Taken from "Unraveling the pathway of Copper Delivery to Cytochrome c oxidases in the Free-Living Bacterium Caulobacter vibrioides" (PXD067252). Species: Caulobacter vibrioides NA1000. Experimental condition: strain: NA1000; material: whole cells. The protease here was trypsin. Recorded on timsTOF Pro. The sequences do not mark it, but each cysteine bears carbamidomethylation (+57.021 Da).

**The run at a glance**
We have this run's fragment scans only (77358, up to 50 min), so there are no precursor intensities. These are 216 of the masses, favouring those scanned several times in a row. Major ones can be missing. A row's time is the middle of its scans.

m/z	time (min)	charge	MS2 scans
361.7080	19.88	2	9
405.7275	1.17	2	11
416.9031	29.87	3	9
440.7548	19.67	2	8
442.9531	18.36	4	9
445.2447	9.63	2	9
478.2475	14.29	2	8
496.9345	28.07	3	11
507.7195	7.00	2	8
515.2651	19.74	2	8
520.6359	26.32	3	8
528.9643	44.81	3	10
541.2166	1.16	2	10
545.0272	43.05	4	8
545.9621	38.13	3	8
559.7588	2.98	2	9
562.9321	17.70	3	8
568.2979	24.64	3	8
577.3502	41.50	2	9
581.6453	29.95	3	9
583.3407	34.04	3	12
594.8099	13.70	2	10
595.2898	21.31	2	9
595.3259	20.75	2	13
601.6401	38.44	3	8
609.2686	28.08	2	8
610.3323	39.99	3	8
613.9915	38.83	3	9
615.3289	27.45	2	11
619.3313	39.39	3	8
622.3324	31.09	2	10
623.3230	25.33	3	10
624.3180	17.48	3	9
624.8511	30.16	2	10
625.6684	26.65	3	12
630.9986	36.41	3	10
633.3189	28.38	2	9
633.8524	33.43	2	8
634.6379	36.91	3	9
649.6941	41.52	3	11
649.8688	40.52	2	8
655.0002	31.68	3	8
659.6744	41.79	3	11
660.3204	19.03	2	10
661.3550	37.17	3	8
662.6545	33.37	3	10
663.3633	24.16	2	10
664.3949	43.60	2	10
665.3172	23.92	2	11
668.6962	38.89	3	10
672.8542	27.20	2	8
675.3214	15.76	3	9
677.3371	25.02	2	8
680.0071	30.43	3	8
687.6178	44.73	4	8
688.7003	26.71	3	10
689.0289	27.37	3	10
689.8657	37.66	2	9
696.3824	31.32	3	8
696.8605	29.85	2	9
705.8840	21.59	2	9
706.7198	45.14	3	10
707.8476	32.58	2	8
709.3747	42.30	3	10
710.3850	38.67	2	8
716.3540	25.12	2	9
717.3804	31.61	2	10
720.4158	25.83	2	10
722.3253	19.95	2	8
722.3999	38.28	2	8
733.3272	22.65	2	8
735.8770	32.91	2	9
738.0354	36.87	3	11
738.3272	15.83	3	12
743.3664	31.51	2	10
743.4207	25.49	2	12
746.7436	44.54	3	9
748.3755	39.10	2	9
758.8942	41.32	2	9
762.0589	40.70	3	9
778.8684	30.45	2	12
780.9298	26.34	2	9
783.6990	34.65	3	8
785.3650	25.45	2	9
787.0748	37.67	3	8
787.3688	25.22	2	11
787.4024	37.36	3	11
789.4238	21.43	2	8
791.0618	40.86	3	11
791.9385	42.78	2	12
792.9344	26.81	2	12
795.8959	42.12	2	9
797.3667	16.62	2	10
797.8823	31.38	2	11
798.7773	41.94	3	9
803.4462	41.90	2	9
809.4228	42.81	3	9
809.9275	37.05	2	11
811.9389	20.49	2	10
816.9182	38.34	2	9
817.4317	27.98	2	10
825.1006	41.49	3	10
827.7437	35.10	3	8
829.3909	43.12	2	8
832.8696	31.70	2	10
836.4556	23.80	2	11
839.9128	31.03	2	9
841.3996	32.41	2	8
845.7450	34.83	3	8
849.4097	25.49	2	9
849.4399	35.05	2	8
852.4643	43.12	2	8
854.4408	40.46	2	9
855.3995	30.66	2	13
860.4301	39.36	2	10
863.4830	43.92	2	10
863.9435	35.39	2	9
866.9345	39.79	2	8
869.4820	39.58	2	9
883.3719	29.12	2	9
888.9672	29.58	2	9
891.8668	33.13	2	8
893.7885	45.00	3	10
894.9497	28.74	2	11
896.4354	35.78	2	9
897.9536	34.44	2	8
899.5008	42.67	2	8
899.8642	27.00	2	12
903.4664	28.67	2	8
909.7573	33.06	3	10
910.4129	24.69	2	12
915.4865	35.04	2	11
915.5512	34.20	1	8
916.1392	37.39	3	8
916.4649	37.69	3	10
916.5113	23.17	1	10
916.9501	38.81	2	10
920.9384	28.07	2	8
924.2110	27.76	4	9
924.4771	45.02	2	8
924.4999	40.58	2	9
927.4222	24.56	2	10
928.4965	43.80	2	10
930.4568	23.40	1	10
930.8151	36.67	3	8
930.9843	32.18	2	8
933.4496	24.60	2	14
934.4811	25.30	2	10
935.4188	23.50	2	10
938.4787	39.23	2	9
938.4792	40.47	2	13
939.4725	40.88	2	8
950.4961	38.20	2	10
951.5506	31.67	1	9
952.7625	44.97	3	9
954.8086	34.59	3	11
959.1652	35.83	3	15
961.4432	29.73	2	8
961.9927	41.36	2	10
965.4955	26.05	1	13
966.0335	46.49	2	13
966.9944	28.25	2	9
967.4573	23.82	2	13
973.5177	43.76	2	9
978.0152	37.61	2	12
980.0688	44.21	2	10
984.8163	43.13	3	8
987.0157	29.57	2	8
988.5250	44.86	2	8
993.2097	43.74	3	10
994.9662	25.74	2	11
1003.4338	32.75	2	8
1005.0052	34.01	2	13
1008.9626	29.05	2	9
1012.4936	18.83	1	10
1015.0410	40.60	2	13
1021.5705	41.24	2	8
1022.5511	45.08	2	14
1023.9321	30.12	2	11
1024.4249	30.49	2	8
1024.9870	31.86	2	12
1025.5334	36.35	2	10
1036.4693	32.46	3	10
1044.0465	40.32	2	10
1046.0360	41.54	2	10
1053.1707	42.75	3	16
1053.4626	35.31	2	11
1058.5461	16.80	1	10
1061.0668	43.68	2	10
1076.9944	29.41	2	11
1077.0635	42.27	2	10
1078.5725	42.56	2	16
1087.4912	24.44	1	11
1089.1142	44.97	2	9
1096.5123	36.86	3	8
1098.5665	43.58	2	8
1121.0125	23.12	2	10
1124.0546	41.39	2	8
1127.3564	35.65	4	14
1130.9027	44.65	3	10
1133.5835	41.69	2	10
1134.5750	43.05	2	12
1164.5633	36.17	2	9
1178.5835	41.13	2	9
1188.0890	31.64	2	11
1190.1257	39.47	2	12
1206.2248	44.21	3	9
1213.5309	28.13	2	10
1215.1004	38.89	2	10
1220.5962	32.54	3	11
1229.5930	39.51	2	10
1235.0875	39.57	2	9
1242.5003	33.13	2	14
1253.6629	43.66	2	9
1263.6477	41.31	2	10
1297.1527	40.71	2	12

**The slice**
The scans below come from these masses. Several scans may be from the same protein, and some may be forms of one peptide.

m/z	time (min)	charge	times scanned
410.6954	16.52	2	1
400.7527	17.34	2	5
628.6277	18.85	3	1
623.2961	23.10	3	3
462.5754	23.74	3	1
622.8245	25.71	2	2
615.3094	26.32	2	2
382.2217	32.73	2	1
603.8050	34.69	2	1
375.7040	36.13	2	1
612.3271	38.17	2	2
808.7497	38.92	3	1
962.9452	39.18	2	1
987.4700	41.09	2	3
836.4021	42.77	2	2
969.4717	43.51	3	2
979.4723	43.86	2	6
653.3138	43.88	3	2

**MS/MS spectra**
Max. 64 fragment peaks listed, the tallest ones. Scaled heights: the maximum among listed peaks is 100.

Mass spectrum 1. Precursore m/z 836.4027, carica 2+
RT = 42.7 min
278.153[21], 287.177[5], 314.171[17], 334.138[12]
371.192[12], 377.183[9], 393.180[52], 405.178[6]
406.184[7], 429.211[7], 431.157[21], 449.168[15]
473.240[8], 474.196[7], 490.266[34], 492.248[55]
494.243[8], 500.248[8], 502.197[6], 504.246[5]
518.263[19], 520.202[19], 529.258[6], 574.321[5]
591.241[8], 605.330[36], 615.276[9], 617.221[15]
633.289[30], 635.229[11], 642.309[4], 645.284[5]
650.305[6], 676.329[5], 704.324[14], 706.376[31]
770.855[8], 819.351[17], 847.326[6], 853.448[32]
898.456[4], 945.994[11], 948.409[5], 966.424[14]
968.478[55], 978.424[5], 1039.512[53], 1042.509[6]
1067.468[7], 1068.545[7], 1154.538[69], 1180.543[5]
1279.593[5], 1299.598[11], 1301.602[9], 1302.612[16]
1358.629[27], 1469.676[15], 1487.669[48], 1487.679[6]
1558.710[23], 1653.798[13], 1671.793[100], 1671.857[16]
Interpretation: IAEGFDADFTIVDMK
Reliability: 0.99
Source protein: Dihydroorotase (CCNA_00392, A0A0H3C5S1)
Peak labels:
278.153[21] <y2>, 287.177[5] <n/a>, 314.171[17] <b3>, 334.138[12] <internal-EGF>
371.192[12] <b4>, 377.183[9] <n/a>, 393.180[52] <y3>, 405.178[6] <internal-AEGF>
406.184[7] <n/a>, 429.211[7] <n/a>, 431.157[21] <n/a>, 449.168[15] <internal-EGFD>
473.240[8] <n/a>, 474.196[7] <n/a>, 490.266[34] <a5>, 492.248[55] <y4>
494.243[8] <n/a>, 500.248[8] <b5-H2O>, 502.197[6] <n/a>, 504.246[5] <n/a>
518.263[19] <b5>, 520.202[19] <n/a>, 529.258[6] <n/a>, 574.321[5] <n/a>
591.241[8] <n/a>, 605.330[36] <y5>, 615.276[9] <b6-H2O>, 617.221[15] <n/a>
633.289[30] <b6>, 635.229[11] <n/a>, 642.309[4] <n/a>, 645.284[5] <n/a>
650.305[6] <n/a>, 676.329[5] <a7>, 704.324[14] <b7>, 706.376[31] <y6>
770.855[8] <y14-H2O++>, 819.351[17] <b8>, 847.326[6] <n/a>, 853.448[32] <y7>
898.456[4] <n/a>, 945.994[11] <n/a>, 948.409[5] <b9-H2O>, 966.424[14] <b9>
968.478[55] <y8>, 978.424[5] <n/a>, 1039.512[53] <y9>, 1042.509[6] <n/a>
1067.468[7] <b10>, 1068.545[7] <n/a>, 1154.538[69] <y10>, 1180.543[5] <b11>
1279.593[5] <n/a>, 1299.598[11] <n/a>, 1301.602[9] <y11>, 1302.612[16] <n/a>
1358.629[27] <y12>, 1469.676[15] <n/a>, 1487.669[48] <y13>, 1487.679[6] <n/a>
1558.710[23] <y14>, 1653.798[13] <n/a>, 1671.793[100] <p>, 1671.857[16] <n/a>

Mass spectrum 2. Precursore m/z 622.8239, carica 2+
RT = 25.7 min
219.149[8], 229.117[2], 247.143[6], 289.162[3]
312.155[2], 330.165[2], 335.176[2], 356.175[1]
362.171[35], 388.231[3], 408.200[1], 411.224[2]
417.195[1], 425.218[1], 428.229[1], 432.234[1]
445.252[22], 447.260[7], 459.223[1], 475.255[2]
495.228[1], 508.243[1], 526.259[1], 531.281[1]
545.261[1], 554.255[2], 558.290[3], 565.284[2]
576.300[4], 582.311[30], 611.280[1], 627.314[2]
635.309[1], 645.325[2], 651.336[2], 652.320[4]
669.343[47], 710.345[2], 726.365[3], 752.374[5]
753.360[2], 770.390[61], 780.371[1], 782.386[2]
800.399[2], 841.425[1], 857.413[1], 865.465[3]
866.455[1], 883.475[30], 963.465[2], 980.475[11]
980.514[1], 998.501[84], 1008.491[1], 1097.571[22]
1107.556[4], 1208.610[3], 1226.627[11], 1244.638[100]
Interpretation: FVDLTSHGVNR
Reliability: 0.99
Source protein: Dihydroorotase (CCNA_00392, A0A0H3C5S1)
Peak labels:
219.149[8] <a2>, 229.117[2] <internal-DL>, 247.143[6] <b2>, 289.162[3] <y2>
312.155[2] <internal-DLT-H2O>, 330.165[2] <internal-DLT>, 335.176[2] <y6++>, 356.175[1] <n/a>
362.171[35] <b3>, 388.231[3] <y3>, 408.200[1] <internal-HGVN>, 411.224[2] <n/a>
417.195[1] <internal-DLTS>, 425.218[1] <n/a>, 428.229[1] <y4-NH3>, 432.234[1] <n/a>
445.252[22] <y4>, 447.260[7] <a4>, 459.223[1] <n/a>, 475.255[2] <b4>
495.228[1] <n/a>, 508.243[1] <n/a>, 526.259[1] <n/a>, 531.281[1] <n/a>
545.261[1] <n/a>, 554.255[2] <n/a>, 558.290[3] <b5-H2O>, 565.284[2] <y5-NH3>
576.300[4] <b5>, 582.311[30] <y5>, 611.280[1] <n/a>, 627.314[2] <n/a>
635.309[1] <n/a>, 645.325[2] <b6-H2O>, 651.336[2] <y6-H2O>, 652.320[4] <y6-NH3>
669.343[47] <y6>, 710.345[2] <n/a>, 726.365[3] <n/a>, 752.374[5] <y7-H2O>
753.360[2] <y7-NH3>, 770.390[61] <y7>, 780.371[1] <n/a>, 782.386[2] <b7-H2O>
800.399[2] <b7>, 841.425[1] <n/a>, 857.413[1] <b8>, 865.465[3] <y8-H2O>
866.455[1] <y8-NH3>, 883.475[30] <y8>, 963.465[2] <n/a>, 980.475[11] <n/a>
980.514[1] <n/a>, 998.501[84] <y9>, 1008.491[1] <n/a>, 1097.571[22] <y10>
1107.556[4] <n/a>, 1208.610[3] <n/a>, 1226.627[11] <n/a>, 1244.638[100] <p>

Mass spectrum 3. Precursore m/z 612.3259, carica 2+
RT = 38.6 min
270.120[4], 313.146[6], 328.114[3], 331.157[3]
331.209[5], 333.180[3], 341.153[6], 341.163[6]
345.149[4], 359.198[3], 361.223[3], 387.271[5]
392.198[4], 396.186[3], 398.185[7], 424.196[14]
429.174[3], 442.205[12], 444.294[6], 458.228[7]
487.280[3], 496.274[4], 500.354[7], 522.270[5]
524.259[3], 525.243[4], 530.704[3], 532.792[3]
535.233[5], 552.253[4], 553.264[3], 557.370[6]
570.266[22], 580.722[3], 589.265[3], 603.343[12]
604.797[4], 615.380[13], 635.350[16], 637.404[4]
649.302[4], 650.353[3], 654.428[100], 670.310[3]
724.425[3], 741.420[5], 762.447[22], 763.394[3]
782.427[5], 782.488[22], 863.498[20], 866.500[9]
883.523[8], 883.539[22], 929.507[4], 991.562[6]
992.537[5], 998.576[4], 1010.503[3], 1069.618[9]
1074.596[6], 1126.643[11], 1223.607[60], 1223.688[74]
Interpretation: MTQTFDLIVR
Reliability: 0.90
Source protein: Dihydroorotase (CCNA_00392, A0A0H3C5S1)
Peak labels:
270.120[4] <n/a>, 313.146[6] <n/a>, 328.114[3] <n/a>, 331.157[3] <n/a>
331.209[5] <n/a>, 333.180[3] <n/a>, 341.153[6] <n/a>, 341.163[6] <n/a>
345.149[4] <n/a>, 359.198[3] <n/a>, 361.223[3] <n/a>, 387.271[5] <y3>
392.198[4] <n/a>, 396.186[3] <n/a>, 398.185[7] <n/a>, 424.196[14] <n/a>
429.174[3] <n/a>, 442.205[12] <n/a>, 444.294[6] <n/a>, 458.228[7] <n/a>
487.280[3] <y8-H2O++>, 496.274[4] <y8++>, 500.354[7] <y4>, 522.270[5] <n/a>
524.259[3] <n/a>, 525.243[4] <n/a>, 530.704[3] <n/a>, 532.792[3] <n/a>
535.233[5] <n/a>, 552.253[4] <n/a>, 553.264[3] <n/a>, 557.370[6] <n/a>
570.266[22] <n/a>, 580.722[3] <n/a>, 589.265[3] <n/a>, 603.343[12] <n/a>
604.797[4] <n/a>, 615.380[13] <y5>, 635.350[16] <n/a>, 637.404[4] <n/a>
649.302[4] <n/a>, 650.353[3] <n/a>, 654.428[100] <n/a>, 670.310[3] <n/a>
724.425[3] <n/a>, 741.420[5] <n/a>, 762.447[22] <y6>, 763.394[3] <n/a>
782.427[5] <n/a>, 782.488[22] <n/a>, 863.498[20] <y7>, 866.500[9] <n/a>
883.523[8] <n/a>, 883.539[22] <n/a>, 929.507[4] <n/a>, 991.562[6] <y8>
992.537[5] <n/a>, 998.576[4] <n/a>, 1010.503[3] <n/a>, 1069.618[9] <n/a>
1074.596[6] <y9-H2O>, 1126.643[11] <n/a>, 1223.607[60] <n/a>, 1223.688[74] <n/a>

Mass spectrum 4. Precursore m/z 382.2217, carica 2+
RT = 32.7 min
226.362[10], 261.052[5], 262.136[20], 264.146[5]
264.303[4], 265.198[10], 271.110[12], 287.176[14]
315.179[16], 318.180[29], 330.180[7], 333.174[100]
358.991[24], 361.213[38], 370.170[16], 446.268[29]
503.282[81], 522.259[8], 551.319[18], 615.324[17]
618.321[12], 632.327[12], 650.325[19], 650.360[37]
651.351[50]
Interpretation: IFGLADK
Reliability: 0.99
Source protein: Dihydroorotase (CCNA_00392, A0A0H3C5S1)
Peak labels:
226.362[10] <n/a>, 261.052[5] <n/a>, 262.136[20] <y2>, 264.146[5] <n/a>
264.303[4] <n/a>, 265.198[10] <n/a>, 271.110[12] <n/a>, 287.176[14] <n/a>
315.179[16] <n/a>, 318.180[29] <b3>, 330.180[7] <n/a>, 333.174[100] <y3>
358.991[24] <n/a>, 361.213[38] <n/a>, 370.170[16] <n/a>, 446.268[29] <y4>
503.282[81] <y5>, 522.259[8] <n/a>, 551.319[18] <n/a>, 615.324[17] <n/a>
618.321[12] <n/a>, 632.327[12] <n/a>, 650.325[19] <n/a>, 650.360[37] <y6>
651.351[50] <n/a>

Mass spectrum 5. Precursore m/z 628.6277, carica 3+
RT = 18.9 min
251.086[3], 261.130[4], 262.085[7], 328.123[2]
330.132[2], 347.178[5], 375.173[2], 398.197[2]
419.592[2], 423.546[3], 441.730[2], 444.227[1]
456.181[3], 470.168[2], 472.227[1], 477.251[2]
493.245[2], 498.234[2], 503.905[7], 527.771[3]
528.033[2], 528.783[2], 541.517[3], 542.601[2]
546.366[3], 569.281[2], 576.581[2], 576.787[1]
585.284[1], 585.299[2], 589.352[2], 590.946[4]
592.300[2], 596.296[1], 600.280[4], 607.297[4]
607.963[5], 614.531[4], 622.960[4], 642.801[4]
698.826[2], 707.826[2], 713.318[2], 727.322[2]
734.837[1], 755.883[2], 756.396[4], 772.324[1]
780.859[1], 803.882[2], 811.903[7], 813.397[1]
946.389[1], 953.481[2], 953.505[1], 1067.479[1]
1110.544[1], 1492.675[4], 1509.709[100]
Interpretation: GGM[Oxidation]LPQDDTAPGQRPGDR
Reliability: 0.99
Source protein: Beta-barrel assembly machine (BAM) protein BamE (bamE, A0A0H3C826)
Peak labels:
251.086[3] <n/a>, 261.130[4] <n/a>, 262.085[7] <b3>, 328.123[2] <n/a>
330.132[2] <n/a>, 347.178[5] <a4>, 375.173[2] <b4>, 398.197[2] <n/a>
419.592[2] <n/a>, 423.546[3] <n/a>, 441.730[2] <y8++>, 444.227[1] <y4>
456.181[3] <n/a>, 470.168[2] <n/a>, 472.227[1] <b5>, 477.251[2] <y9++>
493.245[2] <n/a>, 498.234[2] <n/a>, 503.905[7] <n/a>, 527.771[3] <y10++>
528.033[2] <n/a>, 528.783[2] <n/a>, 541.517[3] <n/a>, 542.601[2] <n/a>
546.366[3] <n/a>, 569.281[2] <n/a>, 576.581[2] <n/a>, 576.787[1] <n/a>
585.284[1] <y11++>, 585.299[2] <n/a>, 589.352[2] <n/a>, 590.946[4] <n/a>
592.300[2] <n/a>, 596.296[1] <n/a>, 600.280[4] <b6>, 607.297[4] <p-CH4SO+++>
607.963[5] <n/a>, 614.531[4] <n/a>, 622.960[4] <p-NH3+++>, 642.801[4] <y12++>
698.826[2] <n/a>, 707.826[2] <n/a>, 713.318[2] <n/a>, 727.322[2] <n/a>
734.837[1] <n/a>, 755.883[2] <n/a>, 756.396[4] <n/a>, 772.324[1] <n/a>
780.859[1] <n/a>, 803.882[2] <n/a>, 811.903[7] <y15++>, 813.397[1] <n/a>
946.389[1] <n/a>, 953.481[2] <y9>, 953.505[1] <n/a>, 1067.479[1] <n/a>
1110.544[1] <n/a>, 1492.675[4] <y14-NH3>, 1509.709[100] <y14>

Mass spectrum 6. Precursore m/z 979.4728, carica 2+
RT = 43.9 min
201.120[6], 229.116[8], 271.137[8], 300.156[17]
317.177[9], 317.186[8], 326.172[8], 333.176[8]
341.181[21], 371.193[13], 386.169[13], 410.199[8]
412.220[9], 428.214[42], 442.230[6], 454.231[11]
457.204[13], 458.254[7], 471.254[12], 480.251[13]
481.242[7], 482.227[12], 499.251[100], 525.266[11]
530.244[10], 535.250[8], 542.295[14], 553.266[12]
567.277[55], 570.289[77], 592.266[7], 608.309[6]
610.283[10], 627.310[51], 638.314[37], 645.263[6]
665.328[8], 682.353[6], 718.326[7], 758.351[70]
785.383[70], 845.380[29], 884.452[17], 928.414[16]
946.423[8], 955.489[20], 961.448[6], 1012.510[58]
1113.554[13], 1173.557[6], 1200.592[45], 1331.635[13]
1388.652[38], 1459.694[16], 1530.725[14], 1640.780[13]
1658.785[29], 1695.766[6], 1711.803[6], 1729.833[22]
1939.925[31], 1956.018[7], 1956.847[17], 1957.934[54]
Interpretation: DIAQAAGMSTGAVFASFADK
Reliability: 0.99
Source protein: TetR family transcriptional regulator (CCNA_00769, A0A0H3C4K4)
Peak labels:
201.120[6] <n/a>, 229.116[8] <b2>, 271.137[8] <n/a>, 300.156[17] <b3>
317.177[9] <n/a>, 317.186[8] <n/a>, 326.172[8] <n/a>, 333.176[8] <y3>
341.181[21] <n/a>, 371.193[13] <n/a>, 386.169[13] <n/a>, 410.199[8] <b4-H2O>
412.220[9] <n/a>, 428.214[42] <b4>, 442.230[6] <n/a>, 454.231[11] <n/a>
457.204[13] <n/a>, 458.254[7] <n/a>, 471.254[12] <a5>, 480.251[13] <n/a>
481.242[7] <b5-H2O>, 482.227[12] <b5-NH3>, 499.251[100] <b5>, 525.266[11] <n/a>
530.244[10] <n/a>, 535.250[8] <n/a>, 542.295[14] <a6>, 553.266[12] <b6-NH3>
567.277[55] <y5>, 570.289[77] <b6>, 592.266[7] <n/a>, 608.309[6] <n/a>
610.283[10] <b7-NH3>, 627.310[51] <b7>, 638.314[37] <y6>, 645.263[6] <n/a>
665.328[8] <n/a>, 682.353[6] <n/a>, 718.326[7] <n/a>, 758.351[70] <b8>
785.383[70] <y7>, 845.380[29] <b9>, 884.452[17] <y8>, 928.414[16] <b10-H2O>
946.423[8] <b10>, 955.489[20] <y9>, 961.448[6] <n/a>, 1012.510[58] <y10>
1113.554[13] <y11>, 1173.557[6] <b13>, 1200.592[45] <y12>, 1331.635[13] <y13>
1388.652[38] <y14>, 1459.694[16] <y15>, 1530.725[14] <y16>, 1640.780[13] <y17-H2O>
1658.785[29] <y17>, 1695.766[6] <n/a>, 1711.803[6] <y18-H2O>, 1729.833[22] <y18>
1939.925[31] <n/a>, 1956.018[7] <n/a>, 1956.847[17] <n/a>, 1957.934[54] <p>

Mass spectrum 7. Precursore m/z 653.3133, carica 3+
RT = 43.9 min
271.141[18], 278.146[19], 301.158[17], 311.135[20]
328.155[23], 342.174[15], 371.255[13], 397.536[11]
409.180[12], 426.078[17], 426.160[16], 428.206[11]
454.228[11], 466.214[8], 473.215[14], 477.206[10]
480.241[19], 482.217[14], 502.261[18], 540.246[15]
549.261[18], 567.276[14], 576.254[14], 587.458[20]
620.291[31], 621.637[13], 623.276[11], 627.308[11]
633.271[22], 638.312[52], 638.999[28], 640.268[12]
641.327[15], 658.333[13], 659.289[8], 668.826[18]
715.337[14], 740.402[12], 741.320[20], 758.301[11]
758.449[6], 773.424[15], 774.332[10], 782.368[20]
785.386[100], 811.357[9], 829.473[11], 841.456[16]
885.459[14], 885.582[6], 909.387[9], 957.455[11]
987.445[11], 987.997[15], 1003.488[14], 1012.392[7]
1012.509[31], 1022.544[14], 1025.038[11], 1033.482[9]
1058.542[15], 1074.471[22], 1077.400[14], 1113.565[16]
The same neutral mass as scan 6, in a different charge state and at about the same time. Recurring here: that scan's b4, b7, y5, y6, y7, y10 and y11.
Interpretation: DIAQAAGMSTGAVFASFADK
Reliability: 0.90
Source protein: TetR family transcriptional regulator (CCNA_00769, A0A0H3C4K4)
Peak labels:
271.141[18] <internal-AQA>, 278.146[19] <n/a>, 301.158[17] <n/a>, 311.135[20] <n/a>
328.155[23] <n/a>, 342.174[15] <internal-AQAA>, 371.255[13] <n/a>, 397.536[11] <n/a>
409.180[12] <n/a>, 426.078[17] <n/a>, 426.160[16] <n/a>, 428.206[11] <b4>
454.228[11] <n/a>, 466.214[8] <n/a>, 473.215[14] <n/a>, 477.206[10] <n/a>
480.241[19] <y4>, 482.217[14] <b5-NH3>, 502.261[18] <n/a>, 540.246[15] <n/a>
549.261[18] <y5-H2O>, 567.276[14] <y5>, 576.254[14] <n/a>, 587.458[20] <n/a>
620.291[31] <n/a>, 621.637[13] <n/a>, 623.276[11] <n/a>, 627.308[11] <b7>
633.271[22] <n/a>, 638.312[52] <y6>, 638.999[28] <n/a>, 640.268[12] <n/a>
641.327[15] <n/a>, 658.333[13] <n/a>, 659.289[8] <n/a>, 668.826[18] <n/a>
715.337[14] <n/a>, 740.402[12] <n/a>, 741.320[20] <b8-NH3>, 758.301[11] <n/a>
758.449[6] <n/a>, 773.424[15] <n/a>, 774.332[10] <n/a>, 782.368[20] <n/a>
785.386[100] <y7>, 811.357[9] <n/a>, 829.473[11] <n/a>, 841.456[16] <n/a>
885.459[14] <n/a>, 885.582[6] <n/a>, 909.387[9] <n/a>, 957.455[11] <n/a>
987.445[11] <n/a>, 987.997[15] <n/a>, 1003.488[14] <n/a>, 1012.392[7] <n/a>
1012.509[31] <y10>, 1022.544[14] <n/a>, 1025.038[11] <n/a>, 1033.482[9] <n/a>
1058.542[15] <n/a>, 1074.471[22] <b12>, 1077.400[14] <n/a>, 1113.565[16] <y11>

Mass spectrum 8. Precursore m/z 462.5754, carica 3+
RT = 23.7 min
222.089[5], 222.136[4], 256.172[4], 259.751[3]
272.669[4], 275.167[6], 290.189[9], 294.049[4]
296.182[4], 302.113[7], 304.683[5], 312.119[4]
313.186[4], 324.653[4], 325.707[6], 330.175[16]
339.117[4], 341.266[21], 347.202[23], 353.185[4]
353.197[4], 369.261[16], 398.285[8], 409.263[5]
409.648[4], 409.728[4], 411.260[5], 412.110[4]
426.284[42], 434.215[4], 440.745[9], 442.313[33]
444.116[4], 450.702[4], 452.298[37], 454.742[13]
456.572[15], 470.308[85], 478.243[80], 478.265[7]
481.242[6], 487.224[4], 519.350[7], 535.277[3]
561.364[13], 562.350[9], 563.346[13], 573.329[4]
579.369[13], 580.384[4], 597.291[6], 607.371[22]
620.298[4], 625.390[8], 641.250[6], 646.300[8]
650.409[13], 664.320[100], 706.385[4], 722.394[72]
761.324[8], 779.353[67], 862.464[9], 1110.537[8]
Interpretation: RVITHDWMATR
Reliability: 0.99
Source protein: Dihydroorotase (CCNA_00392, A0A0H3C5S1)
Peak labels:
222.089[5] <n/a>, 222.136[4] <n/a>, 256.172[4] <b2>, 259.751[3] <n/a>
272.669[4] <n/a>, 275.167[6] <n/a>, 290.189[9] <n/a>, 294.049[4] <n/a>
296.182[4] <n/a>, 302.113[7] <internal-DW>, 304.683[5] <n/a>, 312.119[4] <n/a>
313.186[4] <n/a>, 324.653[4] <n/a>, 325.707[6] <n/a>, 330.175[16] <y3-NH3>
339.117[4] <n/a>, 341.266[21] <a3>, 347.202[23] <y3>, 353.185[4] <b6-NH3++>
353.197[4] <n/a>, 369.261[16] <b3>, 398.285[8] <n/a>, 409.263[5] <n/a>
409.648[4] <n/a>, 409.728[4] <n/a>, 411.260[5] <n/a>, 412.110[4] <n/a>
426.284[42] <n/a>, 434.215[4] <n/a>, 440.745[9] <n/a>, 442.313[33] <a4>
444.116[4] <n/a>, 450.702[4] <n/a>, 452.298[37] <b4-H2O>, 454.742[13] <b7++>
456.572[15] <p-H2O+++>, 470.308[85] <b4>, 478.243[80] <y4>, 478.265[7] <n/a>
481.242[6] <n/a>, 487.224[4] <n/a>, 519.350[7] <n/a>, 535.277[3] <n/a>
561.364[13] <n/a>, 562.350[9] <n/a>, 563.346[13] <n/a>, 573.329[4] <n/a>
579.369[13] <a5>, 580.384[4] <n/a>, 597.291[6] <b10-H2O++>, 607.371[22] <b5>
620.298[4] <n/a>, 625.390[8] <n/a>, 641.250[6] <n/a>, 646.300[8] <n/a>
650.409[13] <n/a>, 664.320[100] <y5>, 706.385[4] <n/a>, 722.394[72] <b6>
761.324[8] <n/a>, 779.353[67] <y6>, 862.464[9] <n/a>, 1110.537[8] <b9>

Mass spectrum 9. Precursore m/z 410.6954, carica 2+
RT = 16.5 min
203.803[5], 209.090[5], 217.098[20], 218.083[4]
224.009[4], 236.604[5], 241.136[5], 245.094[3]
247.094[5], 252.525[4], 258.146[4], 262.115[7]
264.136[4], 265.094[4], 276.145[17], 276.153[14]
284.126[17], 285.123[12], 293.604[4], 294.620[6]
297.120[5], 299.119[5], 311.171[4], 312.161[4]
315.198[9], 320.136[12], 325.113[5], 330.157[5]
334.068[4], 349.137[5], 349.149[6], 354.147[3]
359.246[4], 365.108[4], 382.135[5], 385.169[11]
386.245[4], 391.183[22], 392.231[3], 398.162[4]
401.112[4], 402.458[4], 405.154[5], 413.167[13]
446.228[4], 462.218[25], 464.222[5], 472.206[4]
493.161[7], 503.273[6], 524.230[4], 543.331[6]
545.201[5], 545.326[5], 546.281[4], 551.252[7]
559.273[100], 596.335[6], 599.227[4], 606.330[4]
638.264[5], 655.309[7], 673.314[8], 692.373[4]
Interpretation: FNPADEK
Reliability: 0.99
Source protein: Beta-barrel assembly machine (BAM) protein BamE (bamE, A0A0H3C826)
Peak labels:
203.803[5] <n/a>, 209.090[5] <n/a>, 217.098[20] <n/a>, 218.083[4] <n/a>
224.009[4] <n/a>, 236.604[5] <n/a>, 241.136[5] <n/a>, 245.094[3] <b2-NH3>
247.094[5] <n/a>, 252.525[4] <n/a>, 258.146[4] <y2-H2O>, 262.115[7] <b2>
264.136[4] <n/a>, 265.094[4] <n/a>, 276.145[17] <n/a>, 276.153[14] <y2>
284.126[17] <internal-PAD>, 285.123[12] <n/a>, 293.604[4] <n/a>, 294.620[6] <n/a>
297.120[5] <n/a>, 299.119[5] <n/a>, 311.171[4] <n/a>, 312.161[4] <n/a>
315.198[9] <n/a>, 320.136[12] <n/a>, 325.113[5] <n/a>, 330.157[5] <n/a>
334.068[4] <n/a>, 349.137[5] <n/a>, 349.149[6] <n/a>, 354.147[3] <n/a>
359.246[4] <n/a>, 365.108[4] <n/a>, 382.135[5] <n/a>, 385.169[11] <n/a>
386.245[4] <n/a>, 391.183[22] <y3>, 392.231[3] <n/a>, 398.162[4] <n/a>
401.112[4] <n/a>, 402.458[4] <n/a>, 405.154[5] <n/a>, 413.167[13] <internal-PADE>
446.228[4] <n/a>, 462.218[25] <y4>, 464.222[5] <n/a>, 472.206[4] <n/a>
493.161[7] <n/a>, 503.273[6] <n/a>, 524.230[4] <n/a>, 543.331[6] <n/a>
545.201[5] <n/a>, 545.326[5] <n/a>, 546.281[4] <n/a>, 551.252[7] <n/a>
559.273[100] <y5>, 596.335[6] <n/a>, 599.227[4] <n/a>, 606.330[4] <n/a>
638.264[5] <n/a>, 655.309[7] <y6-H2O>, 673.314[8] <y6>, 692.373[4] <n/a>

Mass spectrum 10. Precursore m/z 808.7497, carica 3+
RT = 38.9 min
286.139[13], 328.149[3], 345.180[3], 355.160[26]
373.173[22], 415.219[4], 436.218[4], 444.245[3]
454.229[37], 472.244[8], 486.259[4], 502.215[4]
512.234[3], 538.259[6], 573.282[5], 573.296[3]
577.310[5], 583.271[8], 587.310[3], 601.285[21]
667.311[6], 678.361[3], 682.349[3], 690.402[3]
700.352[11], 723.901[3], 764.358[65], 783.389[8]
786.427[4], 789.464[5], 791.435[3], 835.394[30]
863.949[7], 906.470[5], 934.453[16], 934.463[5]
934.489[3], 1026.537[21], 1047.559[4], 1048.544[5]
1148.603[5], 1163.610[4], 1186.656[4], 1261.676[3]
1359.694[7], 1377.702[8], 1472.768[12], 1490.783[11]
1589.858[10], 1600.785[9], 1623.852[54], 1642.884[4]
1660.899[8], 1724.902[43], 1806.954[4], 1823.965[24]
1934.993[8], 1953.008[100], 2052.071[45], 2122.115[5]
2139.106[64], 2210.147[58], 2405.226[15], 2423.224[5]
Interpretation: DVASVEVTPQHLTLVAPEAYER
Reliability: 0.99
Source protein: Dihydroorotase (CCNA_00392, A0A0H3C5S1)
Peak labels:
286.139[13] <b3>, 328.149[3] <n/a>, 345.180[3] <a4>, 355.160[26] <b4-H2O>
373.173[22] <b4>, 415.219[4] <internal-SVEV>, 436.218[4] <n/a>, 444.245[3] <a5>
454.229[37] <b5-H2O>, 472.244[8] <b5>, 486.259[4] <n/a>, 502.215[4] <n/a>
512.234[3] <n/a>, 538.259[6] <y4>, 573.282[5] <b11-H2O++>, 573.296[3] <n/a>
577.310[5] <internal-PQHLT>, 583.271[8] <b6-H2O>, 587.310[3] <n/a>, 601.285[21] <b6>
667.311[6] <y5>, 678.361[3] <n/a>, 682.349[3] <b7-H2O>, 690.402[3] <n/a>
700.352[11] <b7>, 723.901[3] <n/a>, 764.358[65] <y6>, 783.389[8] <b8-H2O>
786.427[4] <b15-H2O++>, 789.464[5] <n/a>, 791.435[3] <n/a>, 835.394[30] <y7>
863.949[7] <n/a>, 906.470[5] <n/a>, 934.453[16] <n/a>, 934.463[5] <y8>
934.489[3] <n/a>, 1026.537[21] <y18++>, 1047.559[4] <y9>, 1048.544[5] <n/a>
1148.603[5] <y10>, 1163.610[4] <n/a>, 1186.656[4] <n/a>, 1261.676[3] <y11>
1359.694[7] <b13-H2O>, 1377.702[8] <b13>, 1472.768[12] <b14-H2O>, 1490.783[11] <b14>
1589.858[10] <b15>, 1600.785[9] <n/a>, 1623.852[54] <y14>, 1642.884[4] <b16-H2O>
1660.899[8] <b16>, 1724.902[43] <y15>, 1806.954[4] <y16-NH3>, 1823.965[24] <y16>
1934.993[8] <y17-H2O>, 1953.008[100] <y17>, 2052.071[45] <y18>, 2122.115[5] <y19-NH3>
2139.106[64] <y19>, 2210.147[58] <y20>, 2405.226[15] <n/a>, 2423.224[5] <n/a>

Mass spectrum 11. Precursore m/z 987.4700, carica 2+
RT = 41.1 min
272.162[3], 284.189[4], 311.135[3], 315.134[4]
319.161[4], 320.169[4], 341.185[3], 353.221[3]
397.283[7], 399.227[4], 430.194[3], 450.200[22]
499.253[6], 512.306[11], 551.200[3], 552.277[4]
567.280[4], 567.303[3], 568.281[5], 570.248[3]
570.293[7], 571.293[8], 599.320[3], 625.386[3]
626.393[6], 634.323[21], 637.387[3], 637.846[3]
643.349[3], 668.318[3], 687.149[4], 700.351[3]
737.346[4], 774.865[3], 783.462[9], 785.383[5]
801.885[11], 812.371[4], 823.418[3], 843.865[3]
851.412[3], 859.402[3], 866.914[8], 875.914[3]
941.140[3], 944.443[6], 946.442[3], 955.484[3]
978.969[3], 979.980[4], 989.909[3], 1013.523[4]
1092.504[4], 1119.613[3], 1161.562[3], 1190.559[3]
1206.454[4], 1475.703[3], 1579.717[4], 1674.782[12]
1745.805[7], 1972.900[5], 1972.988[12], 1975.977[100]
Against scan 6, this peptide measures about 15.99 Da heavier. Shared peaks include scan 6's b5, b6, y5, y7 and y9. Shifted by that mass: scan 6's y15 to 1475.703, y17 to 1674.782, y18 to 1745.805.
Interpretation: DIAQAAGM[Oxidation]STGAVFASFADK
Reliability: 0.90
Source protein: TetR family transcriptional regulator (CCNA_00769, A0A0H3C4K4)
Peak labels:
272.162[3] <a3>, 284.189[4] <n/a>, 311.135[3] <n/a>, 315.134[4] <n/a>
319.161[4] <n/a>, 320.169[4] <n/a>, 341.185[3] <n/a>, 353.221[3] <n/a>
397.283[7] <n/a>, 399.227[4] <n/a>, 430.194[3] <n/a>, 450.200[22] <n/a>
499.253[6] <b5>, 512.306[11] <n/a>, 551.200[3] <n/a>, 552.277[4] <b6-H2O>
567.280[4] <y5>, 567.303[3] <n/a>, 568.281[5] <n/a>, 570.248[3] <n/a>
570.293[7] <b6>, 571.293[8] <n/a>, 599.320[3] <n/a>, 625.386[3] <n/a>
626.393[6] <n/a>, 634.323[21] <n/a>, 637.387[3] <n/a>, 637.846[3] <n/a>
643.349[3] <n/a>, 668.318[3] <n/a>, 687.149[4] <n/a>, 700.351[3] <n/a>
737.346[4] <n/a>, 774.865[3] <n/a>, 783.462[9] <n/a>, 785.383[5] <y7>
801.885[11] <n/a>, 812.371[4] <n/a>, 823.418[3] <n/a>, 843.865[3] <n/a>
851.412[3] <n/a>, 859.402[3] <n/a>, 866.914[8] <n/a>, 875.914[3] <n/a>
941.140[3] <n/a>, 944.443[6] <n/a>, 946.442[3] <n/a>, 955.484[3] <y9>
978.969[3] <p-NH3++>, 979.980[4] <n/a>, 989.909[3] <n/a>, 1013.523[4] <n/a>
1092.504[4] <n/a>, 1119.613[3] <n/a>, 1161.562[3] <n/a>, 1190.559[3] <n/a>
1206.454[4] <n/a>, 1475.703[3] <y15>, 1579.717[4] <n/a>, 1674.782[12] <y17>
1745.805[7] <y18>, 1972.900[5] <n/a>, 1972.988[12] <n/a>, 1975.977[100] <n/a>

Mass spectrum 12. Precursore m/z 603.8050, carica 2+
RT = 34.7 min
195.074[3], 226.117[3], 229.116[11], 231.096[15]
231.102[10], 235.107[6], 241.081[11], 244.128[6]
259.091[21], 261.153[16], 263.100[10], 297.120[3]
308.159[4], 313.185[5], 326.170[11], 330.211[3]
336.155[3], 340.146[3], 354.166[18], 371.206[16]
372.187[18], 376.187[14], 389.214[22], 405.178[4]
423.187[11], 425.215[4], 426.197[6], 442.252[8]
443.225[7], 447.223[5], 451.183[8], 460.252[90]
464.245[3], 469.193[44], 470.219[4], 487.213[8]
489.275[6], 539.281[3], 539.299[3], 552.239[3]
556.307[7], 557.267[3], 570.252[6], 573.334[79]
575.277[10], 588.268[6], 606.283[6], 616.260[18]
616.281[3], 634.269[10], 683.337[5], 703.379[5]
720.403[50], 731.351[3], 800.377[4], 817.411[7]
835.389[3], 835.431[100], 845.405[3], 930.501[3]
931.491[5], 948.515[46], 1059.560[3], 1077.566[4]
Interpretation: EEIDFLAQNK
Reliability: 0.99
Source protein: Dihydroorotase (CCNA_00392, A0A0H3C5S1)
Peak labels:
195.074[3] <n/a>, 226.117[3] <n/a>, 229.116[11] <internal-ID>, 231.096[15] <a2>
231.102[10] <n/a>, 235.107[6] <n/a>, 241.081[11] <b2-H2O>, 244.128[6] <y2-NH3>
259.091[21] <b2>, 261.153[16] <y2>, 263.100[10] <n/a>, 297.120[3] <n/a>
308.159[4] <n/a>, 313.185[5] <internal-LAQ>, 326.170[11] <n/a>, 330.211[3] <n/a>
336.155[3] <n/a>, 340.146[3] <n/a>, 354.166[18] <b3-H2O>, 371.206[16] <y3-H2O>
372.187[18] <y3-NH3>, 376.187[14] <internal-IDF>, 389.214[22] <y3>, 405.178[4] <n/a>
423.187[11] <n/a>, 425.215[4] <n/a>, 426.197[6] <n/a>, 442.252[8] <n/a>
443.225[7] <y4-NH3>, 447.223[5] <internal-DFLA>, 451.183[8] <n/a>, 460.252[90] <y4>
464.245[3] <n/a>, 469.193[44] <b4-H2O>, 470.219[4] <n/a>, 487.213[8] <n/a>
489.275[6] <n/a>, 539.281[3] <y9++>, 539.299[3] <n/a>, 552.239[3] <n/a>
556.307[7] <y5-NH3>, 557.267[3] <n/a>, 570.252[6] <n/a>, 573.334[79] <y5>
575.277[10] <n/a>, 588.268[6] <n/a>, 606.283[6] <n/a>, 616.260[18] <b5-H2O>
616.281[3] <n/a>, 634.269[10] <b5>, 683.337[5] <n/a>, 703.379[5] <y6-NH3>
720.403[50] <y6>, 731.351[3] <n/a>, 800.377[4] <b7-H2O>, 817.411[7] <y7-H2O>
835.389[3] <n/a>, 835.431[100] <y7>, 845.405[3] <n/a>, 930.501[3] <y8-H2O>
931.491[5] <y8-NH3>, 948.515[46] <y8>, 1059.560[3] <y9-H2O>, 1077.566[4] <y9>

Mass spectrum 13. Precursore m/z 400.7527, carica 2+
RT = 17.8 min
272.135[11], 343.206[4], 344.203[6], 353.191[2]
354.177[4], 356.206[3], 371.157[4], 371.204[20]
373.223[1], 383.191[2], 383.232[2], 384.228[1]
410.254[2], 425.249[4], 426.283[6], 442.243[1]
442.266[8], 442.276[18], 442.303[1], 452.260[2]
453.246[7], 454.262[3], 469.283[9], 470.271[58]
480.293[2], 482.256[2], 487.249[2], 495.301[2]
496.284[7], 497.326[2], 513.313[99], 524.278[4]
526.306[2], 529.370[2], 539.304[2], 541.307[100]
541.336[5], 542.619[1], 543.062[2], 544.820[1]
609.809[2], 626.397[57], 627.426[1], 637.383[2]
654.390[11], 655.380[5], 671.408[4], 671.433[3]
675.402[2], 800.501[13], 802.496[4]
Interpretation: RDVVAIK
Reliability: 0.95
Source protein: Beta-barrel assembly machine (BAM) protein BamE (bamE, A0A0H3C826)
Peak labels:
272.135[11] <b2>, 343.206[4] <a3>, 344.203[6] <n/a>, 353.191[2] <b3-H2O>
354.177[4] <b3-NH3>, 356.206[3] <n/a>, 371.157[4] <n/a>, 371.204[20] <b3>
373.223[1] <n/a>, 383.191[2] <n/a>, 383.232[2] <n/a>, 384.228[1] <n/a>
410.254[2] <n/a>, 425.249[4] <n/a>, 426.283[6] <n/a>, 442.243[1] <n/a>
442.266[8] <n/a>, 442.276[18] <a4>, 442.303[1] <n/a>, 452.260[2] <b4-H2O>
453.246[7] <b4-NH3>, 454.262[3] <n/a>, 469.283[9] <n/a>, 470.271[58] <b4>
480.293[2] <n/a>, 482.256[2] <n/a>, 487.249[2] <n/a>, 495.301[2] <n/a>
496.284[7] <n/a>, 497.326[2] <n/a>, 513.313[99] <a5>, 524.278[4] <b5-NH3>
526.306[2] <n/a>, 529.370[2] <y5>, 539.304[2] <n/a>, 541.307[100] <b5>
541.336[5] <n/a>, 542.619[1] <n/a>, 543.062[2] <n/a>, 544.820[1] <n/a>
609.809[2] <n/a>, 626.397[57] <a6>, 627.426[1] <n/a>, 637.383[2] <n/a>
654.390[11] <b6>, 655.380[5] <n/a>, 671.408[4] <n/a>, 671.433[3] <n/a>
675.402[2] <n/a>, 800.501[13] <p>, 802.496[4] <n/a>

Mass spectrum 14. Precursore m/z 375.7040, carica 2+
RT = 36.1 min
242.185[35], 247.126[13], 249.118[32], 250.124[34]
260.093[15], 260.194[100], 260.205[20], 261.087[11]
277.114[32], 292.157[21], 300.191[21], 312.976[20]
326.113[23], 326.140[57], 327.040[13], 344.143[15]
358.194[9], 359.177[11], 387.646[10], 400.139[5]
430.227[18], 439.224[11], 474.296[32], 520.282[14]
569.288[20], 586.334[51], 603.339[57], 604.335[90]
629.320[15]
Interpretation: FLETLAG
Reliability: 0.90
Source protein: Dihydroorotase (CCNA_00392, A0A0H3C5S1)
Peak labels:
242.185[35] <n/a>, 247.126[13] <n/a>, 249.118[32] <n/a>, 250.124[34] <n/a>
260.093[15] <n/a>, 260.194[100] <n/a>, 260.205[20] <n/a>, 261.087[11] <n/a>
277.114[32] <n/a>, 292.157[21] <n/a>, 300.191[21] <n/a>, 312.976[20] <n/a>
326.113[23] <n/a>, 326.140[57] <n/a>, 327.040[13] <n/a>, 344.143[15] <n/a>
358.194[9] <n/a>, 359.177[11] <n/a>, 387.646[10] <n/a>, 400.139[5] <n/a>
430.227[18] <n/a>, 439.224[11] <n/a>, 474.296[32] <n/a>, 520.282[14] <n/a>
569.288[20] <n/a>, 586.334[51] <b5-H2O>, 603.339[57] <y6>, 604.335[90] <b5>
629.320[15] <n/a>

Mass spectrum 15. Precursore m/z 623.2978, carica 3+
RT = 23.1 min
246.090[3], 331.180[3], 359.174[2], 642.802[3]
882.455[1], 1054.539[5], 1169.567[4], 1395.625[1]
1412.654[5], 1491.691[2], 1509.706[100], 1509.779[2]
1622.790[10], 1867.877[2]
Against scan 5, the neutral mass is about 15.99 Da lighter. Shared peaks include scan 5's y12++ and y14. Shifted by that mass: scan 5's b3 to 246.090, b4 to 359.174.
Interpretation: GGMLPQDDTAPGQRPGDR
Reliability: 0.90
Source protein: Beta-barrel assembly machine (BAM) protein BamE (bamE, A0A0H3C826)
Peak labels:
246.090[3] <b3>, 331.180[3] <a4>, 359.174[2] <b4>, 642.802[3] <y12++>
882.455[1] <y8>, 1054.539[5] <y10>, 1169.567[4] <y11>, 1395.625[1] <y13-NH3>
1412.654[5] <y13>, 1491.691[2] <y14-H2O>, 1509.706[100] <y14>, 1509.779[2] <n/a>
1622.790[10] <y15>, 1867.877[2] <p>

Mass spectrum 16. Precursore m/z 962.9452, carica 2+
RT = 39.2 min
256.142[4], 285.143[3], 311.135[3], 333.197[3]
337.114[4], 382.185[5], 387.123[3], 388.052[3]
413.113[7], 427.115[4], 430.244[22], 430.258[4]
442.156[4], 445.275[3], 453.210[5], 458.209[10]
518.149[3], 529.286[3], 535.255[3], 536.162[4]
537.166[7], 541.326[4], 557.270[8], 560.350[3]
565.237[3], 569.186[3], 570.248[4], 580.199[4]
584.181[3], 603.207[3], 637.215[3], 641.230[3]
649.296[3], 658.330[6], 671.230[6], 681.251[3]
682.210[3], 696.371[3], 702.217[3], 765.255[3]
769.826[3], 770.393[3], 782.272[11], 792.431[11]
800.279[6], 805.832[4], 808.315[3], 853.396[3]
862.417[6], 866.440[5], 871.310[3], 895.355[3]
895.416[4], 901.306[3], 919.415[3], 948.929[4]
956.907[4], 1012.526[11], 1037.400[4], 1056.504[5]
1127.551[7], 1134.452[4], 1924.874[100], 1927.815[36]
Interpretation: SDSDMYTLGYSFKPWK
Reliability: 0.90
Source protein: Cyclohexanone monooxygenase (CCNA_02652, A0A0H3CB53)
Peak labels:
256.142[4] <n/a>, 285.143[3] <n/a>, 311.135[3] <n/a>, 333.197[3] <y2>
337.114[4] <n/a>, 382.185[5] <n/a>, 387.123[3] <n/a>, 388.052[3] <n/a>
413.113[7] <n/a>, 427.115[4] <n/a>, 430.244[22] <y3>, 430.258[4] <n/a>
442.156[4] <n/a>, 445.275[3] <n/a>, 453.210[5] <n/a>, 458.209[10] <n/a>
518.149[3] <b5-H2O>, 529.286[3] <n/a>, 535.255[3] <n/a>, 536.162[4] <b5>
537.166[7] <n/a>, 541.326[4] <n/a>, 557.270[8] <n/a>, 560.350[3] <n/a>
565.237[3] <n/a>, 569.186[3] <n/a>, 570.248[4] <n/a>, 580.199[4] <n/a>
584.181[3] <n/a>, 603.207[3] <n/a>, 637.215[3] <n/a>, 641.230[3] <n/a>
649.296[3] <n/a>, 658.330[6] <n/a>, 671.230[6] <n/a>, 681.251[3] <n/a>
682.210[3] <n/a>, 696.371[3] <n/a>, 702.217[3] <n/a>, 765.255[3] <n/a>
769.826[3] <n/a>, 770.393[3] <n/a>, 782.272[11] <b7-H2O>, 792.431[11] <y6>
800.279[6] <b7>, 805.832[4] <n/a>, 808.315[3] <n/a>, 853.396[3] <y14-NH3++>
862.417[6] <n/a>, 866.440[5] <n/a>, 871.310[3] <n/a>, 895.355[3] <b8-H2O>
895.416[4] <n/a>, 901.306[3] <n/a>, 919.415[3] <y15++>, 948.929[4] <n/a>
956.907[4] <n/a>, 1012.526[11] <y8>, 1037.400[4] <n/a>, 1056.504[5] <n/a>
1127.551[7] <n/a>, 1134.452[4] <n/a>, 1924.874[100] <p>, 1927.815[36] <n/a>

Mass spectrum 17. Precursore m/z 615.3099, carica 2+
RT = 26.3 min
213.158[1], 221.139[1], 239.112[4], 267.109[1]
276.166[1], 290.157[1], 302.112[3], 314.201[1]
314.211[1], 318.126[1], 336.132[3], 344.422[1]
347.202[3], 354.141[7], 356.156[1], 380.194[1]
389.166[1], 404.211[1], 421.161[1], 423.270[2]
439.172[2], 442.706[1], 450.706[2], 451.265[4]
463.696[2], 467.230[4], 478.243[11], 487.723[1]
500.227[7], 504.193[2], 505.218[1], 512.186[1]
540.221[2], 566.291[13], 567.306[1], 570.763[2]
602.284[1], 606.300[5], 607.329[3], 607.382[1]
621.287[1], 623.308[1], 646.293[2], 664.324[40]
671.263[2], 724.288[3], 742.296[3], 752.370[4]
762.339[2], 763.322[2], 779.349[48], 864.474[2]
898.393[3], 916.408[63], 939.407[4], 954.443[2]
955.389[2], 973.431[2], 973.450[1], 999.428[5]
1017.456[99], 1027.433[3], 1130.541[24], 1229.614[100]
Compared with scan 8, this peptide measures about 156.10 Da lighter. The peaks in common include that scan's y3, y4, y5 and y6. Shifted by that mass: scan 8's b3 to 213.158 (b2 here), b5 to 451.265 (b4 here), b6 to 566.291 (b5 here), b9 to 954.443 (b8 here).
Interpretation: VITHDWMATR
Reliability: 0.99
Source protein: Dihydroorotase (CCNA_00392, A0A0H3C5S1)
Peak labels:
213.158[1] <b2>, 221.139[1] <n/a>, 239.112[4] <internal-TH>, 267.109[1] <n/a>
276.166[1] <y2>, 290.157[1] <n/a>, 302.112[3] <internal-DW>, 314.201[1] <n/a>
314.211[1] <n/a>, 318.126[1] <internal-WM>, 336.132[3] <internal-THD-H2O>, 344.422[1] <n/a>
347.202[3] <y3>, 354.141[7] <internal-THD>, 356.156[1] <n/a>, 380.194[1] <n/a>
389.166[1] <n/a>, 404.211[1] <n/a>, 421.161[1] <n/a>, 423.270[2] <a4>
439.172[2] <internal-HDW>, 442.706[1] <n/a>, 450.706[2] <n/a>, 451.265[4] <b4>
463.696[2] <n/a>, 467.230[4] <n/a>, 478.243[11] <y4>, 487.723[1] <n/a>
500.227[7] <y8-H2O++>, 504.193[2] <internal-DWMA>, 505.218[1] <n/a>, 512.186[1] <n/a>
540.221[2] <internal-THDW>, 566.291[13] <b5>, 567.306[1] <n/a>, 570.763[2] <n/a>
602.284[1] <n/a>, 606.300[5] <p-H2O++>, 607.329[3] <n/a>, 607.382[1] <n/a>
621.287[1] <n/a>, 623.308[1] <n/a>, 646.293[2] <n/a>, 664.324[40] <y5>
671.263[2] <n/a>, 724.288[3] <n/a>, 742.296[3] <n/a>, 752.370[4] <b6>
762.339[2] <n/a>, 763.322[2] <n/a>, 779.349[48] <y6>, 864.474[2] <n/a>
898.393[3] <y7-H2O>, 916.408[63] <y7>, 939.407[4] <n/a>, 954.443[2] <b8>
955.389[2] <n/a>, 973.431[2] <n/a>, 973.450[1] <n/a>, 999.428[5] <n/a>
1017.456[99] <y8>, 1027.433[3] <n/a>, 1130.541[24] <y9>, 1229.614[100] <p>

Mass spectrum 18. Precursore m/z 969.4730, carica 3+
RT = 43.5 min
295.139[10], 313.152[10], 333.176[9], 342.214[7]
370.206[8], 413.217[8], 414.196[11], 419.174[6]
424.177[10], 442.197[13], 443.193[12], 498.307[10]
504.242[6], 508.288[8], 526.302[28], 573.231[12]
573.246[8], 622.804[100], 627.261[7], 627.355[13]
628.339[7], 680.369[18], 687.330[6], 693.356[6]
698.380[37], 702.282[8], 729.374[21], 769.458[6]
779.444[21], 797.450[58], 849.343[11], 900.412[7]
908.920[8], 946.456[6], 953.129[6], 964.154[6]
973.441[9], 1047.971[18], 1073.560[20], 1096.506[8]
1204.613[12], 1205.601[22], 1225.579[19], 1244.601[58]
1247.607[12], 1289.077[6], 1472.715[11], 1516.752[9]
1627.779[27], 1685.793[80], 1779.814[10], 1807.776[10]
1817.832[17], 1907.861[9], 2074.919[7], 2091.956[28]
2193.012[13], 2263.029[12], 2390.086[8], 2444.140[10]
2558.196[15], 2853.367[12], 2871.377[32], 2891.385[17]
Interpretation: GAALGGVTAVFEM[Oxidation]PNTEPTTTDPDALADK with an M+1 precursor
Reliability: 0.90
Source protein: Dihydroorotase (CCNA_00392, A0A0H3C5S1)
Peak labels:
295.139[10] <internal-PNT-H2O>, 313.152[10] <internal-PNT>, 333.176[9] <y3>, 342.214[7] <a5>
370.206[8] <b5>, 413.217[8] <n/a>, 414.196[11] <y8-NH3++>, 419.174[6] <internal-TTTD>
424.177[10] <n/a>, 442.197[13] <internal-PNTE>, 443.193[12] <n/a>, 498.307[10] <a7>
504.242[6] <n/a>, 508.288[8] <b7-H2O>, 526.302[28] <b7>, 573.231[12] <n/a>
573.246[8] <n/a>, 622.804[100] <y12++>, 627.261[7] <n/a>, 627.355[13] <b8>
628.339[7] <n/a>, 680.369[18] <b9-H2O>, 687.330[6] <y13++>, 693.356[6] <n/a>
698.380[37] <b9>, 702.282[8] <n/a>, 729.374[21] <y7>, 769.458[6] <a10>
779.444[21] <b10-H2O>, 797.450[58] <b10>, 849.343[11] <n/a>, 900.412[7] <n/a>
908.920[8] <n/a>, 946.456[6] <n/a>, 953.129[6] <n/a>, 964.154[6] <n/a>
973.441[9] <n/a>, 1047.971[18] <n/a>, 1073.560[20] <b12>, 1096.506[8] <n/a>
1204.613[12] <n/a>, 1205.601[22] <n/a>, 1225.579[19] <n/a>, 1244.601[58] <y12>
1247.607[12] <n/a>, 1289.077[6] <n/a>, 1472.715[11] <n/a>, 1516.752[9] <n/a>
1627.779[27] <n/a>, 1685.793[80] <y16>, 1779.814[10] <n/a>, 1807.776[10] <n/a>
1817.832[17] <n/a>, 1907.861[9] <n/a>, 2074.919[7] <n/a>, 2091.956[28] <n/a>
2193.012[13] <n/a>, 2263.029[12] <n/a>, 2390.086[8] <n/a>, 2444.140[10] <n/a>
2558.196[15] <n/a>, 2853.367[12] <n/a>, 2871.377[32] <n/a>, 2891.385[17] <n/a>

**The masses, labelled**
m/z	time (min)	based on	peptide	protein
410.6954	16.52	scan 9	FNPADEK	bamE
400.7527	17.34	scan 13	RDVVAIK	bamE
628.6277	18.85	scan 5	GGM[Oxidation]LPQDDTAPGQRPGDR	bamE
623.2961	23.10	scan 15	GGMLPQDDTAPGQRPGDR	bamE
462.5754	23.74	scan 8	RVITHDWMATR	Dihydroorotase (A0A0H3C5S1)
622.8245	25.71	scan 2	FVDLTSHGVNR	Dihydroorotase (A0A0H3C5S1)
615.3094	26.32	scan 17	VITHDWMATR	Dihydroorotase (A0A0H3C5S1)
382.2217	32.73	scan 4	IFGLADK	Dihydroorotase (A0A0H3C5S1)
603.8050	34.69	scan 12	EEIDFLAQNK	Dihydroorotase (A0A0H3C5S1)
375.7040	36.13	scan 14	FLETLAG	Dihydroorotase (A0A0H3C5S1)
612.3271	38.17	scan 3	MTQTFDLIVR	Dihydroorotase (A0A0H3C5S1)
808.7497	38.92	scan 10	DVASVEVTPQHLTLVAPEAYER	Dihydroorotase (A0A0H3C5S1)
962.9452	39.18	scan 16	SDSDMYTLGYSFKPWK	Cyclohexanone monooxygenase (A0A0H3CB53)
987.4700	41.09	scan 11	DIAQAAGM[Oxidation]STGAVFASFADK	TetR family transcriptional regulator (A0A0H3C4K4)
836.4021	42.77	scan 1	IAEGFDADFTIVDMK	Dihydroorotase (A0A0H3C5S1)
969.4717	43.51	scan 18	GAALGGVTAVFEM[Oxidation]PNTEPTTTDPDALADK with an M+1 precursor	Dihydroorotase (A0A0H3C5S1)
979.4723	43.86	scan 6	DIAQAAGMSTGAVFASFADK	TetR family transcriptional regulator (A0A0H3C4K4)
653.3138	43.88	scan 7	DIAQAAGMSTGAVFASFADK	TetR family transcriptional regulator (A0A0H3C4K4)

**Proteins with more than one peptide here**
- Scans 1, 2, 3, 4, 8, 10, 12, 14, 17 and 18: 10 peptides of Dihydroorotase (CCNA_00392, A0A0H3C5S1). These scans cover residues 1-10, 82-110, 239-270, 349-366, 369-383, 386-396 and 438-444 of its 444 residues.
- Scans 5, 9, 13 and 15: 3 peptides of Beta-barrel assembly machine (BAM) protein BamE (bamE, A0A0H3C826). These scans cover residues 88-101 and 143-160 of its 160 residues.